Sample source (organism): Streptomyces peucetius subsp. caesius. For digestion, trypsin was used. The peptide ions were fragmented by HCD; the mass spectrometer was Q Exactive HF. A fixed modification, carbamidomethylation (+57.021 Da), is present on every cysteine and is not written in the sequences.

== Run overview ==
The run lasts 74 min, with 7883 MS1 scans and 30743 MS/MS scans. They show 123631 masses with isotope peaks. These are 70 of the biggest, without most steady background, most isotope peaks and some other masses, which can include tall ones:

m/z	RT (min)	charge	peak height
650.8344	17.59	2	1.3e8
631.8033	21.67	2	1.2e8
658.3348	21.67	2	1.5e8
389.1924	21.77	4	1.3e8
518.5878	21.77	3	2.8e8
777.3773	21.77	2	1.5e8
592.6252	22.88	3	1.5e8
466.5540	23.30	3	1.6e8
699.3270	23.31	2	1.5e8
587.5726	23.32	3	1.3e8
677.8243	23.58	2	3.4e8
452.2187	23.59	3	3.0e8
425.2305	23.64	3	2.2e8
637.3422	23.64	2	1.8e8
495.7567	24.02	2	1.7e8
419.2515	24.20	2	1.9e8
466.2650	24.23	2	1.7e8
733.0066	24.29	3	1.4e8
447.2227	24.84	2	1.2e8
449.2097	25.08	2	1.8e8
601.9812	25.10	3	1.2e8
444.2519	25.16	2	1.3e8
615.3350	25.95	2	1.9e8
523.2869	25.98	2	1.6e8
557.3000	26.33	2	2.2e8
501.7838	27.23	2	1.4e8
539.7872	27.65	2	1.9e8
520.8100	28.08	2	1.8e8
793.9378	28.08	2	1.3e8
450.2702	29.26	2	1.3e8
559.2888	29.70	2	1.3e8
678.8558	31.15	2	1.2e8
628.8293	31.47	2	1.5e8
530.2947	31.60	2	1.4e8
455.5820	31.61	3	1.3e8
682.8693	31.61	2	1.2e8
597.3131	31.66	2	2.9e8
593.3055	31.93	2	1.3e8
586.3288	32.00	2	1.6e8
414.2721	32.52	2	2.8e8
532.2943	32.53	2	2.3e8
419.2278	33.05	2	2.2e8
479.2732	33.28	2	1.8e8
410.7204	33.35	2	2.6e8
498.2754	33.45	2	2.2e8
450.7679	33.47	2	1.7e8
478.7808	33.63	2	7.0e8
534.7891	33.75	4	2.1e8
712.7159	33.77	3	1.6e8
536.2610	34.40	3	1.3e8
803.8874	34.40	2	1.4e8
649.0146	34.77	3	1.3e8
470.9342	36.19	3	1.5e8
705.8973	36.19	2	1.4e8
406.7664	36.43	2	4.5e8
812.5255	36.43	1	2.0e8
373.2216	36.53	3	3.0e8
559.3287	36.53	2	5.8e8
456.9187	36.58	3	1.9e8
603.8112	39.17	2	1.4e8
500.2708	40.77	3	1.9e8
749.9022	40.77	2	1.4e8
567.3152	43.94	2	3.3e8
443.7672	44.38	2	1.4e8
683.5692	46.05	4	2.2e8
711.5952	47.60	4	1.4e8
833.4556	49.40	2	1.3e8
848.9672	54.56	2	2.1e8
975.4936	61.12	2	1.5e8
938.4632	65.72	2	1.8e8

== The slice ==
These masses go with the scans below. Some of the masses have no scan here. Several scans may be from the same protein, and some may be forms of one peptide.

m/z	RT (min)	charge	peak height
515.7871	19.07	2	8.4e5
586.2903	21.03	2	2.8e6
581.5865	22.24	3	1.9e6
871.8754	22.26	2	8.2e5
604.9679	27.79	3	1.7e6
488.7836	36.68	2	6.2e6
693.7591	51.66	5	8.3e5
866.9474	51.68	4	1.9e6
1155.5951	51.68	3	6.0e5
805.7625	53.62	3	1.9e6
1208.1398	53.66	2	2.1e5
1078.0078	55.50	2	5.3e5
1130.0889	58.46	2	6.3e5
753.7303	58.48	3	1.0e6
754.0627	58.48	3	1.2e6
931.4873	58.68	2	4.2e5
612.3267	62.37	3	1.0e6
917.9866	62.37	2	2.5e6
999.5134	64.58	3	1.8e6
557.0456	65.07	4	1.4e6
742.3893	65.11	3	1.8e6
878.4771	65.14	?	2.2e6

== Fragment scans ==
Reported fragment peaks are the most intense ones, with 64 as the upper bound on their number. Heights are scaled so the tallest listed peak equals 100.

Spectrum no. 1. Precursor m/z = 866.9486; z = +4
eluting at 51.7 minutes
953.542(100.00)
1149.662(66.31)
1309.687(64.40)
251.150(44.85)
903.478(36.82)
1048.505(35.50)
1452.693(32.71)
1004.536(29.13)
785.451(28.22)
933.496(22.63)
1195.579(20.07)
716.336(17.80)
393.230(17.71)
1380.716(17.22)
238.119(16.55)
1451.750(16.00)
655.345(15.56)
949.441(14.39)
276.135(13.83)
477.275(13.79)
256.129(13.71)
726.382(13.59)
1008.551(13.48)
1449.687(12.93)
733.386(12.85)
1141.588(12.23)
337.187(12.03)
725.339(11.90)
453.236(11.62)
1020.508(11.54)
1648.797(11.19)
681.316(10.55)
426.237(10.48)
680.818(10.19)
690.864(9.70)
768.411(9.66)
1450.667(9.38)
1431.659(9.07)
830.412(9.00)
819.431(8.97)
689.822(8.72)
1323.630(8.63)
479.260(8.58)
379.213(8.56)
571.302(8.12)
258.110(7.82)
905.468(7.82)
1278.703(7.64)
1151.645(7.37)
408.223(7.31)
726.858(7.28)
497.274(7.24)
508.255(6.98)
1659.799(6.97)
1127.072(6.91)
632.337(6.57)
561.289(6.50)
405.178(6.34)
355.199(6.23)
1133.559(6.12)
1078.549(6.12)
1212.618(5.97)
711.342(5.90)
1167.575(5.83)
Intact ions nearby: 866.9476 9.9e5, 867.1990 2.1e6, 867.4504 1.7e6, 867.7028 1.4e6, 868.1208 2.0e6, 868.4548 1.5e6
Assignments:
238.119,int SAP-H2O
251.150,b2
256.129,int SAP
258.110,int QE
355.199,int PASV
379.213,b3
426.237,int PASVA
453.236,b7²⁺
497.274,int PASVAA
508.255,b4
561.289,y5
571.302,y11²⁺
632.337,y6
655.345,y13²⁺
680.818,b12-H2O²⁺
681.316,b12-NH3²⁺
689.822,b12²⁺
690.864,y14²⁺
716.336,b13-H2O²⁺
725.339,b13²⁺
726.382,y15²⁺
733.386,y7
768.411,b6
819.431,y17²⁺
830.412,b15²⁺
903.478,y19²⁺
905.468,b7
933.496,y9
949.441,b18-NH3²⁺
1004.536,b8
1008.551,y21²⁺
1078.549,b21²⁺
1127.072,b22²⁺
1141.588,y11
1212.618,y12
1309.687,y13
1380.716,y14
1431.659,b13-H2O
1449.687,b13
1451.750,y15
1659.799,b15
Best match: IHQEIFHVDDGSAPLPASVAAPAHASLTATLDGR (0.99)
From: Phenylacetic acid degradation NADH oxidoreductase (paaE, Q700Z0)
Probably co-isolated: TAFTERDGAVFQEPVPAPALTVER (3+, m/z 867.79): y7 785.451, y9 953.542, b10 1048.505, y11 1149.662, b11 1195.579, y12 1278.703, b12 1323.630, b15 1648.797

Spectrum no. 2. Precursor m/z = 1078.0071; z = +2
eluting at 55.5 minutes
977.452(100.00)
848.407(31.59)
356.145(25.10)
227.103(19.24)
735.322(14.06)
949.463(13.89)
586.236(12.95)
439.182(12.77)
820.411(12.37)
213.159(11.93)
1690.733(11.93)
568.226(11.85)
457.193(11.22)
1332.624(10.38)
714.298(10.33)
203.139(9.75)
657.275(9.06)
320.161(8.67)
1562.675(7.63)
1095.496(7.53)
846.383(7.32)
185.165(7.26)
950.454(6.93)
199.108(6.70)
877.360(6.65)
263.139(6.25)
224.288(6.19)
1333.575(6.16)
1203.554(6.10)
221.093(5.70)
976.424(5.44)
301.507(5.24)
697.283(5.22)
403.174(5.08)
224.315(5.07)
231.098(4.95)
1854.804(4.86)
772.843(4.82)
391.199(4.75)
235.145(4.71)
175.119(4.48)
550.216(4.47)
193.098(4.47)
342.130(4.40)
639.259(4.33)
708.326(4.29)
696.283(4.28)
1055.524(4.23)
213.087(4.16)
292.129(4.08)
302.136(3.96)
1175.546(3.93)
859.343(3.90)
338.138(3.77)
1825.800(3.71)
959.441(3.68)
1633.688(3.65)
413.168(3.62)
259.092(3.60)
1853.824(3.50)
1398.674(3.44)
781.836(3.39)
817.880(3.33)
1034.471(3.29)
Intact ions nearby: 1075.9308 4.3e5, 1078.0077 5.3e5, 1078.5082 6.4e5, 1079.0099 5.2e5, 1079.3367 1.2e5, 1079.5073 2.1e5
Assignments:
203.139,y2
292.129,int AGY
302.136,int TEA
320.161,int GYV
356.145,int EPE
391.199,int AGYV
403.174,b3
457.193,int PEET
586.236,int PEETE
657.275,int PEETEA
708.326,b12-H2O²⁺
735.322,b6
772.843,b13-H2O²⁺
781.836,b13²⁺
820.411,a7
848.407,b7
959.441,b8-H2O
977.452,b8
1175.546,a10
1203.554,b10
1562.675,b13
1633.688,b14
1690.733,b15
1825.800,a16
1853.824,b16
Best match: MDRNFALEPEETEAGYVLA (0.99)
From: Phenylacetic acid degradation NADH oxidoreductase (paaE, Q700Z0)

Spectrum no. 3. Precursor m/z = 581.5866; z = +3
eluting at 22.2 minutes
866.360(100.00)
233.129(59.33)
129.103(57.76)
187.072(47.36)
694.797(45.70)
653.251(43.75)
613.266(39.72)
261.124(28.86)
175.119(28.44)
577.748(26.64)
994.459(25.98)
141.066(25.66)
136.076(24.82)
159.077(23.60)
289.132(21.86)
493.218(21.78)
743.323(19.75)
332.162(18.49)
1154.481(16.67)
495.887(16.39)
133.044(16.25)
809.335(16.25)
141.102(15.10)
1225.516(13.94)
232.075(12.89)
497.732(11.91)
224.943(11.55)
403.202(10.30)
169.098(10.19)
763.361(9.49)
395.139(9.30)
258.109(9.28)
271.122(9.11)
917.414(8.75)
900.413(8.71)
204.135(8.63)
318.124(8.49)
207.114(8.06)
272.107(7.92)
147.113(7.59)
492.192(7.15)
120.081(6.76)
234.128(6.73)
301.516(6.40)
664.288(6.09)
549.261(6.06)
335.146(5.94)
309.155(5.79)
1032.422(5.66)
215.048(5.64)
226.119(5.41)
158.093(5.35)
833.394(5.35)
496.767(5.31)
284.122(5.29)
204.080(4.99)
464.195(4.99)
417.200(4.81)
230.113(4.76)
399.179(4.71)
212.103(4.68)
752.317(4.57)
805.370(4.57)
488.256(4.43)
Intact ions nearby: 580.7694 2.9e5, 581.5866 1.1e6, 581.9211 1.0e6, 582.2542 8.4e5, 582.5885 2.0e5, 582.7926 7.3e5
Assignments:
133.044,Imm-C(cam)
136.076,Imm-Y
141.102,int AP-CO
158.093,y1-NH3
159.077,a2
169.098,int AP
175.119,y1
187.072,b2
204.080,int AC-CO
230.113,a3
232.075,int AC
233.129,int PY-CO
258.109,b3
261.124,int PY
284.122,int DAP
289.132,int CK
318.124,y2-NH3
332.162,int APY
335.146,y2
395.139,int YAC
492.192,int PYAC
493.218,y4
495.887,y13³⁺
497.732,y9²⁺
577.748,y10²⁺
613.266,y11²⁺
653.251,y5
694.797,y12²⁺
743.323,y13²⁺
752.317,y6
809.335,y7
866.360,y8
994.459,y9
1154.481,y10
1225.516,y11
Best match: ADAPYACKGGVCGTCR (0.99)
From: Phenylacetic acid degradation NADH oxidoreductase (paaE, Q700Z0)

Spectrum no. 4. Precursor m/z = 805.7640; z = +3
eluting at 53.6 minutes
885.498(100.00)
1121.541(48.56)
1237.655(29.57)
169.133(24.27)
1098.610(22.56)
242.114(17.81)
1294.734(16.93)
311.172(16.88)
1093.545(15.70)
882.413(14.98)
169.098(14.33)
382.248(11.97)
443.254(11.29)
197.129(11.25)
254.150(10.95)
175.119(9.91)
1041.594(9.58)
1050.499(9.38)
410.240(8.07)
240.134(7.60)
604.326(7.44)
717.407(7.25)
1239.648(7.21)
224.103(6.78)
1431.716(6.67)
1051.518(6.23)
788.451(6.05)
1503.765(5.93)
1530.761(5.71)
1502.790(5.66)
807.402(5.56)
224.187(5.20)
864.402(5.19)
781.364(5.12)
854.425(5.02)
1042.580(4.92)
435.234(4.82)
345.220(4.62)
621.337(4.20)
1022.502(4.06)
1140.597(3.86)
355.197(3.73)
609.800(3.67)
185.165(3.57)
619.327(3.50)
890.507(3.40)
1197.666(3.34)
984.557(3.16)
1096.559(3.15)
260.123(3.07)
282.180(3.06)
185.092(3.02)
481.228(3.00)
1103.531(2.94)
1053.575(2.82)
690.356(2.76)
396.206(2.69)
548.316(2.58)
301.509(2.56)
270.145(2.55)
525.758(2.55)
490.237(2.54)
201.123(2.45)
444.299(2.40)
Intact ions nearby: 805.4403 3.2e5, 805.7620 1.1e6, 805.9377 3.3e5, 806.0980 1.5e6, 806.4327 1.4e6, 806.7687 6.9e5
Assignments:
169.098,int PA
169.133,int PV-CO
175.119,y1
197.129,int PV
201.123,int SI
240.134,int PAA
254.150,int PVG
270.145,int TPA
282.180,int PAL
311.172,b5²⁺
345.220,y3
410.240,int PVGGV
443.254,y8²⁺
444.299,y4
481.228,b8-H2O²⁺
490.237,b8²⁺
525.758,b9²⁺
604.326,y5
609.800,b11²⁺
621.337,b5
717.407,y6
781.364,b6
788.451,y7
854.425,a7
864.402,b7-H2O
882.413,b7
885.498,y8
984.557,y9
1041.594,y10
1050.499,b9
1093.545,a10
1098.610,y11
1103.531,b10-H2O
1121.541,b10
1197.666,y12
1294.734,y13
1431.716,b14
1502.790,a15
1530.761,b15
Best match: RTYSICTPAAPVGGVPALCVGIR (0.99)
From: Phenylacetic acid degradation NADH oxidoreductase (paaE, Q700Z0)

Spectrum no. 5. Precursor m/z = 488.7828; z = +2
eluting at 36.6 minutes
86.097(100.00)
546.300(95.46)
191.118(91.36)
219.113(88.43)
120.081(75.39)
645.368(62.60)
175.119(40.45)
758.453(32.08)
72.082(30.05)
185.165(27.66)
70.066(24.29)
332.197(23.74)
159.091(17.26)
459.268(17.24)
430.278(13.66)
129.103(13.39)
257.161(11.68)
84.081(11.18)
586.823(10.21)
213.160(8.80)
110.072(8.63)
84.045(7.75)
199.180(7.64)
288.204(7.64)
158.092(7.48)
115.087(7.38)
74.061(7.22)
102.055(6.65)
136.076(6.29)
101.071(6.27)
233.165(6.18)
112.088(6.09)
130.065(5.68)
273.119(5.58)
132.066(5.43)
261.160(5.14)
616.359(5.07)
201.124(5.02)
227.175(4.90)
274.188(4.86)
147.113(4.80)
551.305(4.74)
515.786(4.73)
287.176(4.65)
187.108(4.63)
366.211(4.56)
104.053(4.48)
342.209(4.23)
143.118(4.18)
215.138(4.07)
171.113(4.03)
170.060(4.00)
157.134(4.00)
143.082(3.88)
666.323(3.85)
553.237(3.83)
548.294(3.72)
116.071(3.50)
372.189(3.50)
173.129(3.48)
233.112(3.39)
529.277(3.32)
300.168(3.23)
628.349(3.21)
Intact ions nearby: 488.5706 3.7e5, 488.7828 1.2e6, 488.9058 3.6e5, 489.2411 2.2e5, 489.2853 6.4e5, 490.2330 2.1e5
Assignments:
72.082,Imm-V
84.045,Imm-Q-NH3
86.097,Imm-L/I
101.071,Imm-Q
112.088,Imm-R-NH3
120.081,Imm-F
158.092,y1-NH3
175.119,y1
185.165,int LV-CO
187.108,int VS
191.118,a2
213.160,int LV
219.113,b2
233.165,int FL-CO
257.161,y2-NH3
261.160,int FL
273.119,int SGQ
274.188,y2
332.197,b3
372.189,int VSGQ
459.268,y4
529.277,y5-NH3
546.300,y5
645.368,y6
758.453,y7
Best match: AFLVSGQVR (0.99)
From: Phenylacetic acid degradation NADH oxidoreductase (paaE, Q700Z0)

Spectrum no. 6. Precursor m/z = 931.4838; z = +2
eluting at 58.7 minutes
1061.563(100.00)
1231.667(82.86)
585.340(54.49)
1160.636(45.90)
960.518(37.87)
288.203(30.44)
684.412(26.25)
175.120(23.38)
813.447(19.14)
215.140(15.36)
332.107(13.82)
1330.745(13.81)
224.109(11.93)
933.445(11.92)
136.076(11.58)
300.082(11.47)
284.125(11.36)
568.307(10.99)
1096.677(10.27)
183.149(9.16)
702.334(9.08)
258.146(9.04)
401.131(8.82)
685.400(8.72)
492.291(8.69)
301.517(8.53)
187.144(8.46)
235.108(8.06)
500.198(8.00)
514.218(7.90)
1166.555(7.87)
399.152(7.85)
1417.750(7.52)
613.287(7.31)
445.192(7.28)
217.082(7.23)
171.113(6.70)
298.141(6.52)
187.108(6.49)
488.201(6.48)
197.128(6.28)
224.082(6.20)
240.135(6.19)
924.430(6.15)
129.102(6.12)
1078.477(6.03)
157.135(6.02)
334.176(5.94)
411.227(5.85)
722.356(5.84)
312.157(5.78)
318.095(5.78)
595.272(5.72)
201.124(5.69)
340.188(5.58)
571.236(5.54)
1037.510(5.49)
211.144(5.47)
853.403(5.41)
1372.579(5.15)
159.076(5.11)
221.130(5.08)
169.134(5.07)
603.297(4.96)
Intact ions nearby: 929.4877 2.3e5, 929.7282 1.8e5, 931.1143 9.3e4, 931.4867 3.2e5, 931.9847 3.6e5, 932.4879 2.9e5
Assignments:
171.113,int VA
175.120,y1
187.108,int SV
187.144,a2
197.128,b2-H2O
201.124,int VT
215.140,b2
217.082,int TD
240.135,int SVA-H2O
258.146,int SVA
288.203,y2
298.141,int PAE
300.082,int DDS-H2O
312.157,b3-H2O
318.095,int DDS
332.107,int TDD
411.227,int PAEL
445.192,b4
514.218,b5-H2O
568.307,y5-NH3
585.340,y5
613.287,b6-H2O
684.412,y6
702.334,b7
813.447,y7
960.518,y8
1061.563,y9
1160.636,y10
1231.667,y11
1330.745,y12
1417.750,y13
Best match: LTDDSVAVTFEVPAELR (0.99)
From: Phenylacetic acid degradation NADH oxidoreductase (paaE, Q700Z0)

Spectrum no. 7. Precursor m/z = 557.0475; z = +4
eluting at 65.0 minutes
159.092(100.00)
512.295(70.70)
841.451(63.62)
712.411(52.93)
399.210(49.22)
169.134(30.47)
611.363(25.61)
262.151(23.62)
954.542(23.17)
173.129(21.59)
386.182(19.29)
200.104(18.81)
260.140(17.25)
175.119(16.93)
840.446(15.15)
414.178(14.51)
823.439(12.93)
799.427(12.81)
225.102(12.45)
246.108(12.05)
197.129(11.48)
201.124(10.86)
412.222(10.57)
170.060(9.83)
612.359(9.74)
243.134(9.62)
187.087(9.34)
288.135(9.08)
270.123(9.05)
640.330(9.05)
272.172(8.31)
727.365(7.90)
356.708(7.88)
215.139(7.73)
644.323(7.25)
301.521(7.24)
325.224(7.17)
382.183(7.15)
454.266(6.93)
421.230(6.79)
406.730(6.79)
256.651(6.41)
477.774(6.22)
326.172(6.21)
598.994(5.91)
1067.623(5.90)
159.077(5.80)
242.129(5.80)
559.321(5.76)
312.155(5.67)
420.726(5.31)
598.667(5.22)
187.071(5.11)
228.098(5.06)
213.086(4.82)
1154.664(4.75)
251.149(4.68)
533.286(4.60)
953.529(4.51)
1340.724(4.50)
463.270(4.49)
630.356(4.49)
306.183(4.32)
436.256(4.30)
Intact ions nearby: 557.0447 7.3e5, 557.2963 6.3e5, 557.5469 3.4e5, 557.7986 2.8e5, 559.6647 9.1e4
Assignments:
159.077,int GT
159.092,Imm-W
169.134,int PV-CO
173.129,int SL-CO
175.119,y1
187.071,int EG
197.129,int PV
201.124,int SL
215.139,int LE-CO
228.098,b3-H2O
243.134,int LE
246.108,b3
251.149,int LH
256.651,y4²⁺
260.140,int TW-CO
262.151,y2
270.123,int TW-H2O
288.135,int TW
306.183,y5²⁺
325.224,int PVK
356.708,y6²⁺
382.183,y3-NH3
399.210,y3
412.222,y7-H2O²⁺
414.178,b4-H2O
421.230,y7²⁺
454.266,int PVKE
477.774,y8²⁺
512.295,y4
533.286,y14³⁺
598.667,y16³⁺
611.363,y5
640.330,int PVKEGE
712.411,y6
799.427,y14²⁺
823.439,y7-H2O
840.446,y15-NH3²⁺
841.451,y7
954.542,y8
1067.623,y9
1154.664,y10
1340.724,y12
Best match: SGTWPVKEGESLLETVLHSR (0.99)
From: Phenylacetic acid degradation NADH oxidoreductase (paaE, Q700Z0)

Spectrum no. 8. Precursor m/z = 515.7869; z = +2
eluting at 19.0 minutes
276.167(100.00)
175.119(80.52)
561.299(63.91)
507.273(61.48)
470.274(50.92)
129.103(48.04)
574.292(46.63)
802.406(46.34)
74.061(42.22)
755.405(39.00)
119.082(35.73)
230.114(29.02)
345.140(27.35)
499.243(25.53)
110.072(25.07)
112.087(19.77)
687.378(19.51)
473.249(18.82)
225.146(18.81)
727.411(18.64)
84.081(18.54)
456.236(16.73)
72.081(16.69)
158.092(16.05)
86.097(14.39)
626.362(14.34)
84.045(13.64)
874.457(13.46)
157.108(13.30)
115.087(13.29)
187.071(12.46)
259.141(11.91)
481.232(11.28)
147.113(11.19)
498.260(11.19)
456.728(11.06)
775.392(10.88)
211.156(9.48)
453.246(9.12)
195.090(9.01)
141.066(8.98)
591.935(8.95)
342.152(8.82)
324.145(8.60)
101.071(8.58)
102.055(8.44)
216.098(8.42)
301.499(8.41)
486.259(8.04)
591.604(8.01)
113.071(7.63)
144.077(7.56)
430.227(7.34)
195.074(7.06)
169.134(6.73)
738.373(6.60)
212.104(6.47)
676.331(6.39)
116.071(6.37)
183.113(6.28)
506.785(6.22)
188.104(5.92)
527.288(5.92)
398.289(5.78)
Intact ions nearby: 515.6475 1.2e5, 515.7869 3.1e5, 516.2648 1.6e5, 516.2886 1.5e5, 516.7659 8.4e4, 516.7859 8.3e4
Assignments:
72.081,Imm-V
74.061,Imm-T
84.045,Imm-E-H2O
102.055,Imm-E
112.087,Imm-R-NH3
157.108,y1-H2O
158.092,y1-NH3
175.119,y1
259.141,y2-NH3
276.167,y2
453.246,b4-NH3
470.274,b4
506.785,precursor-H2O²⁺
507.273,precursor-NH3²⁺
527.288,b5
561.299,y5
626.362,b6
676.331,y6
727.411,a7
738.373,b7-NH3
755.405,b7
775.392,y7
874.457,y8
Best match: RVVDGVETR (0.99)
From: Phenylacetic acid degradation NADH oxidoreductase (paaE, Q700Z0)
Probably co-isolated: TQDITGSGPR (2+, m/z 516.26): b2 230.114, b3 345.140, y5 473.249, y6 574.292, y7 687.378, y8 802.406

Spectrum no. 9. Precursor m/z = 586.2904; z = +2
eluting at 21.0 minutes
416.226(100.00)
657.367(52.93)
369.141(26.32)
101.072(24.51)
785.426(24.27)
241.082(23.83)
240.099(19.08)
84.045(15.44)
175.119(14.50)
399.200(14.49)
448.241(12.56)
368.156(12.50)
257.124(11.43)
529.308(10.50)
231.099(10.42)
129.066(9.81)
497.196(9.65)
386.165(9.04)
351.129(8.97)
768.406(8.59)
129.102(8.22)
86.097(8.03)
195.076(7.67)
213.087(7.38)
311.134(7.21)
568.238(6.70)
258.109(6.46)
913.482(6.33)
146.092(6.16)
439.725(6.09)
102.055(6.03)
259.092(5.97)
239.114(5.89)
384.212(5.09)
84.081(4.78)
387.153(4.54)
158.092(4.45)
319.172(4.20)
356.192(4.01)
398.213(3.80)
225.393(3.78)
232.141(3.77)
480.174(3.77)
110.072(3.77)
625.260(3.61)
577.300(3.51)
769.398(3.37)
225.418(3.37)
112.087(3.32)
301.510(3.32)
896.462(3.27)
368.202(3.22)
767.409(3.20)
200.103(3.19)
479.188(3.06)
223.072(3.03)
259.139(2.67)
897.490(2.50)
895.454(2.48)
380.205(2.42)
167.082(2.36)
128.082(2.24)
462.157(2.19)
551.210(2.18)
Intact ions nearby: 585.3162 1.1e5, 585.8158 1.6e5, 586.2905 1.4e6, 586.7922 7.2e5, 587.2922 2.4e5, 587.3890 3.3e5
Assignments:
84.045,Imm-E-H2O
86.097,Imm-L/I
101.072,Imm-Q
102.055,a1
112.087,Imm-R-NH3
129.066,int AG
158.092,y1-NH3
175.119,y1
200.103,int QA
231.099,a2
232.141,y2
240.099,int EQ-H2O
241.082,b2-H2O
257.124,int QQ
258.109,int EQ
259.092,b2
319.172,y3
368.156,int EQQ-H2O
369.141,b3-H2O
384.212,y8-H2O²⁺
386.165,int EQQ
387.153,b3
398.213,y4-H2O
399.200,y4-NH3
416.226,y4
448.241,y9-H2O²⁺
497.196,b4-H2O
529.308,y5
568.238,b5-H2O
625.260,b6-H2O
657.367,y7
767.409,y8-H2O
768.406,y8-NH3
785.426,y8
896.462,y9-NH3
913.482,y9
Best match: EEQQAGLPSGR (0.99)
From: Phenylacetic acid degradation NADH oxidoreductase (paaE, Q700Z0)

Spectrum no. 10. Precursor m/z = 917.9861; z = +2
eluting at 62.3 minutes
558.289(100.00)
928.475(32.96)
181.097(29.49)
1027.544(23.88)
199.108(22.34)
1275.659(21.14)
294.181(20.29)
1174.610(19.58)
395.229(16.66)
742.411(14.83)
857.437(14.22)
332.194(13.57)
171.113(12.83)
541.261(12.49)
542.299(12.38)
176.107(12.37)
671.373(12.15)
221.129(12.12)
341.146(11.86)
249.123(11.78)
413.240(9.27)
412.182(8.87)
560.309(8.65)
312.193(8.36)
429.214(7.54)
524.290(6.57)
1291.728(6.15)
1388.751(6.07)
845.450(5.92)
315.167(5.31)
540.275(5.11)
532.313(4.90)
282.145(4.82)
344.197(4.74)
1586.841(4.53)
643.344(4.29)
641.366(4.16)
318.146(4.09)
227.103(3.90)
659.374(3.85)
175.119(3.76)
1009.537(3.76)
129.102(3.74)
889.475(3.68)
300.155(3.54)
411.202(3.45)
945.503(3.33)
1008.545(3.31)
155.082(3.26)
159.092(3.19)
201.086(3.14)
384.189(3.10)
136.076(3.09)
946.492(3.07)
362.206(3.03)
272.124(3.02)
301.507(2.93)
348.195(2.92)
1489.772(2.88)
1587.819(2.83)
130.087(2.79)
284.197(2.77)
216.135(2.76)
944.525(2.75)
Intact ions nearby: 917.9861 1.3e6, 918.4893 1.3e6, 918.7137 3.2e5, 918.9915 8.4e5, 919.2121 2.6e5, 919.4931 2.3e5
Assignments:
129.102,y1-H2O
130.087,y1-NH3
171.113,int VA
181.097,int TP-H2O
199.108,int TP
221.129,a2
227.103,int PE
249.123,b2
282.145,int TPT-H2O
294.181,int PTL-H2O
300.155,int TPT
312.193,int PTL
315.167,y3-NH3
332.194,y3
341.146,int PEN
344.197,int LTF-H2O
348.195,int TFV
362.206,int LTF
412.182,int PENA
413.240,int TPTL
532.313,a5
540.275,y5-H2O
541.261,y5-NH3
542.299,b5-H2O
558.289,y5
560.309,b5
643.344,b6-H2O
659.374,int PTLTFV
671.373,y6
742.411,y7
857.437,y8
889.475,b8-H2O
928.475,y9
1009.537,y10-H2O
1027.544,y10
1174.610,y11
1275.659,y12
1388.751,y13
1586.841,y15
Best match: FTPTLTFVADALPENAK (0.99)
From: Ribosome-binding factor A (rbfA, A0ABY6ICL2)

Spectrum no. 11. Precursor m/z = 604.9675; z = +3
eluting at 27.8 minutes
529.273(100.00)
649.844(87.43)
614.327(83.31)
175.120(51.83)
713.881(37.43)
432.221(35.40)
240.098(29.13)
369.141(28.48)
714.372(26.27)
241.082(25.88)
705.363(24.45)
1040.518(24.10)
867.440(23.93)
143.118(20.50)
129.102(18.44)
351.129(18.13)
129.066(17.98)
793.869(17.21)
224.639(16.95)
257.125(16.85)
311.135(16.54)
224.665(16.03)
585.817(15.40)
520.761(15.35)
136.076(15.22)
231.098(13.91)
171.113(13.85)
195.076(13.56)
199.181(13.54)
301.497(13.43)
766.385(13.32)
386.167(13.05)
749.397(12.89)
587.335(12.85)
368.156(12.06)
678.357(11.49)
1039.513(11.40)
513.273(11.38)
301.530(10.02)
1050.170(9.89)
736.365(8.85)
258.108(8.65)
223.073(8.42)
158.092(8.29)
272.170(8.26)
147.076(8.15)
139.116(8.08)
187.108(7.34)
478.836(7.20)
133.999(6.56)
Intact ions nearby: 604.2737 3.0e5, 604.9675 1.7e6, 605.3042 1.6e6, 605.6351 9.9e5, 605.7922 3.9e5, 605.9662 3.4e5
Assignments:
129.066,int AG
143.118,int GL-CO
158.092,y1-NH3
171.113,int GL
175.120,y1
231.098,a2
240.098,int EQ-H2O
241.082,b2-H2O
257.125,int QQ
258.108,int EQ
368.156,int EQQ-H2O
369.141,b3-H2O
386.167,int EQQ
432.221,y3
520.761,y9-NH3²⁺
529.273,y9²⁺
585.817,y10²⁺
614.327,y11²⁺
649.844,y12²⁺
705.363,y13-NH3²⁺
713.881,y13²⁺
1040.518,y9-NH3
Best match: EEQQAGLPSGRLDQER (0.90)
From: Phenylacetic acid degradation NADH oxidoreductase (paaE, Q700Z0)

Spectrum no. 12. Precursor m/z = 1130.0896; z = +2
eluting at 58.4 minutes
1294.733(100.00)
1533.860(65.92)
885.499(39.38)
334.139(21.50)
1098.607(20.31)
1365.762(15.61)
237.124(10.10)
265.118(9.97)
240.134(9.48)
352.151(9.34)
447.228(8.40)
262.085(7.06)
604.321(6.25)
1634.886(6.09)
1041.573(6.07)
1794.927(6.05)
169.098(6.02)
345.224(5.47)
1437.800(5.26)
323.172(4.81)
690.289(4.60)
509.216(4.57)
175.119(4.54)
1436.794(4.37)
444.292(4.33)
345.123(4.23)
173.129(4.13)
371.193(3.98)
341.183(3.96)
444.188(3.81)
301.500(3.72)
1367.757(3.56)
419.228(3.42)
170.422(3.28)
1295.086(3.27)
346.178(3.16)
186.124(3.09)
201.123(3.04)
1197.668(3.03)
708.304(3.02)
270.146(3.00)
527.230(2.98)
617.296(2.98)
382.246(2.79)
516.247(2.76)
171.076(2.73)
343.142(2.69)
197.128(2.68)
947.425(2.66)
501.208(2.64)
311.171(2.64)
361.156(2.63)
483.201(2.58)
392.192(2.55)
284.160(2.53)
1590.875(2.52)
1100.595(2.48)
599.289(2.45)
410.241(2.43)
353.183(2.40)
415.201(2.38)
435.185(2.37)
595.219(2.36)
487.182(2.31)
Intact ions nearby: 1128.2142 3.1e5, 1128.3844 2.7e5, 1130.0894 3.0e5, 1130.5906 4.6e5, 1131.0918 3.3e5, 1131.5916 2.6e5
Against scan 4, this peptide measures about 156.11 Da lighter. The peaks in common include that scan's y3, y4, y5, y8, y10, y11, y12 and y13.
Assignments:
169.098,int PA
173.129,int SI-CO
175.119,y1
197.128,int PV
201.123,int SI
237.124,a2
240.134,int PAA
262.085,int CT
265.118,b2
270.146,int TPA
311.171,int PVGG
334.139,b3-H2O
341.183,int TPAA
343.142,int SIC-H2O
345.224,y3
352.151,b3
361.156,int SIC
410.241,int PVGGV
444.292,y4
447.228,b4-H2O
604.321,y5
708.304,b6-H2O
885.499,y8
947.425,b9-H2O
1041.573,y10
1098.607,y11
1197.668,y12
1294.733,y13
1365.762,y14
1436.794,y15
1437.800,y15 isotope
1533.860,y16
1634.886,y17
1794.927,y18
Best match: TYSICTPAAPVGGVPALCVGIR (0.99)
From: Phenylacetic acid degradation NADH oxidoreductase (paaE, Q700Z0)

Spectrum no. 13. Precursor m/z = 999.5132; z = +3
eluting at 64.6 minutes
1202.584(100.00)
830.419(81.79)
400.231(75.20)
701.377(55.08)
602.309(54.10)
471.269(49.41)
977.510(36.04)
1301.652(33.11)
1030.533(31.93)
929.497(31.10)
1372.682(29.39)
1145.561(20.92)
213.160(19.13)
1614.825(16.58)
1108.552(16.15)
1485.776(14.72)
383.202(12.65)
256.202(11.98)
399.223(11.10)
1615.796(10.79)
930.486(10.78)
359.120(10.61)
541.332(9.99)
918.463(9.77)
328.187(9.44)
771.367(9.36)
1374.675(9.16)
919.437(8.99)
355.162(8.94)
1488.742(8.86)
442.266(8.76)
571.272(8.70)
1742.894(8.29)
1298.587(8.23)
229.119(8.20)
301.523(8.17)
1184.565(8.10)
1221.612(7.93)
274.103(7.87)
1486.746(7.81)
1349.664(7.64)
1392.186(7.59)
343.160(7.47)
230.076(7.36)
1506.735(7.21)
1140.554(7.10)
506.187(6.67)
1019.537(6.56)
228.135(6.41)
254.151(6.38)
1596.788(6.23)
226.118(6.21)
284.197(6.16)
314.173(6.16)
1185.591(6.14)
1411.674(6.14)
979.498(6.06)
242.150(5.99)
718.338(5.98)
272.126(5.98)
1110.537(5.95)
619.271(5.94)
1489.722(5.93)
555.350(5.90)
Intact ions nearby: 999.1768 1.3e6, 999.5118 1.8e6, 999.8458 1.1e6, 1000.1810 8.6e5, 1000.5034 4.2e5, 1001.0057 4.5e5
Assignments:
213.160,b2
226.118,int PAG
228.135,int AVG
229.119,int VE
230.076,int DGG
272.126,int VDG
274.103,int GDT
284.197,int LAV
314.173,int ELA
328.187,b3
343.160,int AVGD
359.120,int DGGE
383.202,y4-NH3
400.231,y4
442.266,int ALKE
471.269,y5
571.272,b6
602.309,y6
701.377,y7
718.338,b7
830.419,y8
929.497,y9
1030.533,y10
1145.561,y11
1184.565,y12-H2O
1202.584,y12
1301.652,y13
1372.682,y14
1392.186,y27²⁺
1485.776,y15
1614.825,y16
Best match: LVDGGEFSTYALKELAVGDTVEVMAPAGR via the M+1 peak (0.99)
From: Phenylacetic acid degradation NADH oxidoreductase (paaE, Q700Z0)

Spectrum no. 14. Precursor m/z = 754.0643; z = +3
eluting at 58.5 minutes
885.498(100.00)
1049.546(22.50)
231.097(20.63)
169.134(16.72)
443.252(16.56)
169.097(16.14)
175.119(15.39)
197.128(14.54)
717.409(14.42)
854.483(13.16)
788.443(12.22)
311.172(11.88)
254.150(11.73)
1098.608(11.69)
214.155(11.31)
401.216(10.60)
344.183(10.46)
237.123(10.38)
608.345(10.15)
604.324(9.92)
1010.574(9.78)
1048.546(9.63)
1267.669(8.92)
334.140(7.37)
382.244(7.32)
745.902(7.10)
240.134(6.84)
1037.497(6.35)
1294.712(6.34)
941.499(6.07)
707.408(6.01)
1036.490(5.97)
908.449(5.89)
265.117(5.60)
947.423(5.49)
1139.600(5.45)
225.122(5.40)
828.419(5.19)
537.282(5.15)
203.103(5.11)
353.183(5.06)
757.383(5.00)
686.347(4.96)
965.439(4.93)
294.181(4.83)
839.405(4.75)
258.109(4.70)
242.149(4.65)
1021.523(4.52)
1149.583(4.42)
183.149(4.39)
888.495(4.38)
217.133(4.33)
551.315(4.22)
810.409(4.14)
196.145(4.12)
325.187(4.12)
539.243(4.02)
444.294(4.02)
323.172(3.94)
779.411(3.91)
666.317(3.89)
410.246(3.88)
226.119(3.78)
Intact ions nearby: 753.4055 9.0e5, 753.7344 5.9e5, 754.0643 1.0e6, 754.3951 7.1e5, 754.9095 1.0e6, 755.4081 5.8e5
Assignments:
175.119,y1
237.123,a2
240.134,int PAA
254.150,int PVG
265.117,b2
311.172,int PVGG
325.187,int APVG
334.140,b3-H2O
443.252,y8²⁺
444.294,y4
604.324,y5
717.409,y6
788.443,y7
885.498,y8
947.423,b9-H2O
965.439,b9
1098.608,y11
Best match: TYSICTPAAPVGGVPALCVGIR via the M+1 peak (0.90)
From: Phenylacetic acid degradation NADH oxidoreductase (paaE, Q700Z0)

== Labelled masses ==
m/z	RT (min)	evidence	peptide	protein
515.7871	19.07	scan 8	RVVDGVETR	paaE
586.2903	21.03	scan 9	EEQQAGLPSGR	paaE
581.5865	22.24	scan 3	ADAPYACKGGVCGTCR	paaE
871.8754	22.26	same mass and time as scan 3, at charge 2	ADAPYACKGGVCGTCR	paaE
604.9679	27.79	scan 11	EEQQAGLPSGRLDQER	paaE
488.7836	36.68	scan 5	AFLVSGQVR	paaE
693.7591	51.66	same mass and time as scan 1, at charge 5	IHQEIFHVDDGSAPLPASVAAPAHASLTATLDGR	paaE
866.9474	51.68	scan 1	IHQEIFHVDDGSAPLPASVAAPAHASLTATLDGR	paaE
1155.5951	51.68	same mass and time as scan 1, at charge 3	IHQEIFHVDDGSAPLPASVAAPAHASLTATLDGR	paaE
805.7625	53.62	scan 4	RTYSICTPAAPVGGVPALCVGIR	paaE
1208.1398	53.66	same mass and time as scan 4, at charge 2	RTYSICTPAAPVGGVPALCVGIR	paaE
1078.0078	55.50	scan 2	MDRNFALEPEETEAGYVLA	paaE
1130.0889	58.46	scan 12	TYSICTPAAPVGGVPALCVGIR	paaE
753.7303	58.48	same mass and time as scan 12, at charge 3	TYSICTPAAPVGGVPALCVGIR	paaE
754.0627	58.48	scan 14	TYSICTPAAPVGGVPALCVGIR via the M+1 peak	paaE
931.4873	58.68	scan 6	LTDDSVAVTFEVPAELR	paaE
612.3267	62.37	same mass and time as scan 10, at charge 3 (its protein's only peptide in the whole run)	FTPTLTFVADALPENAK	rbfA (rests on one peptide)
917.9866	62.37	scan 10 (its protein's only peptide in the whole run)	FTPTLTFVADALPENAK	rbfA (rests on one peptide)
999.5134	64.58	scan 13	LVDGGEFSTYALKELAVGDTVEVMAPAGR via the M+1 peak	paaE
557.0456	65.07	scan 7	SGTWPVKEGESLLETVLHSR	paaE
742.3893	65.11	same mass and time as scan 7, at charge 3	SGTWPVKEGESLLETVLHSR	paaE
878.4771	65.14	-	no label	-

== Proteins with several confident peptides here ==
- Scans 1, 2, 3, 4, 5, 6, 7, 8, 9, 11, 12, 13 and 14: 12 peptides of Phenylacetic acid degradation NADH oxidoreductase (paaE, Q700Z0). These scans cover residues 13-29, 44-104, 180-195 and 238-335 of its 351 residues.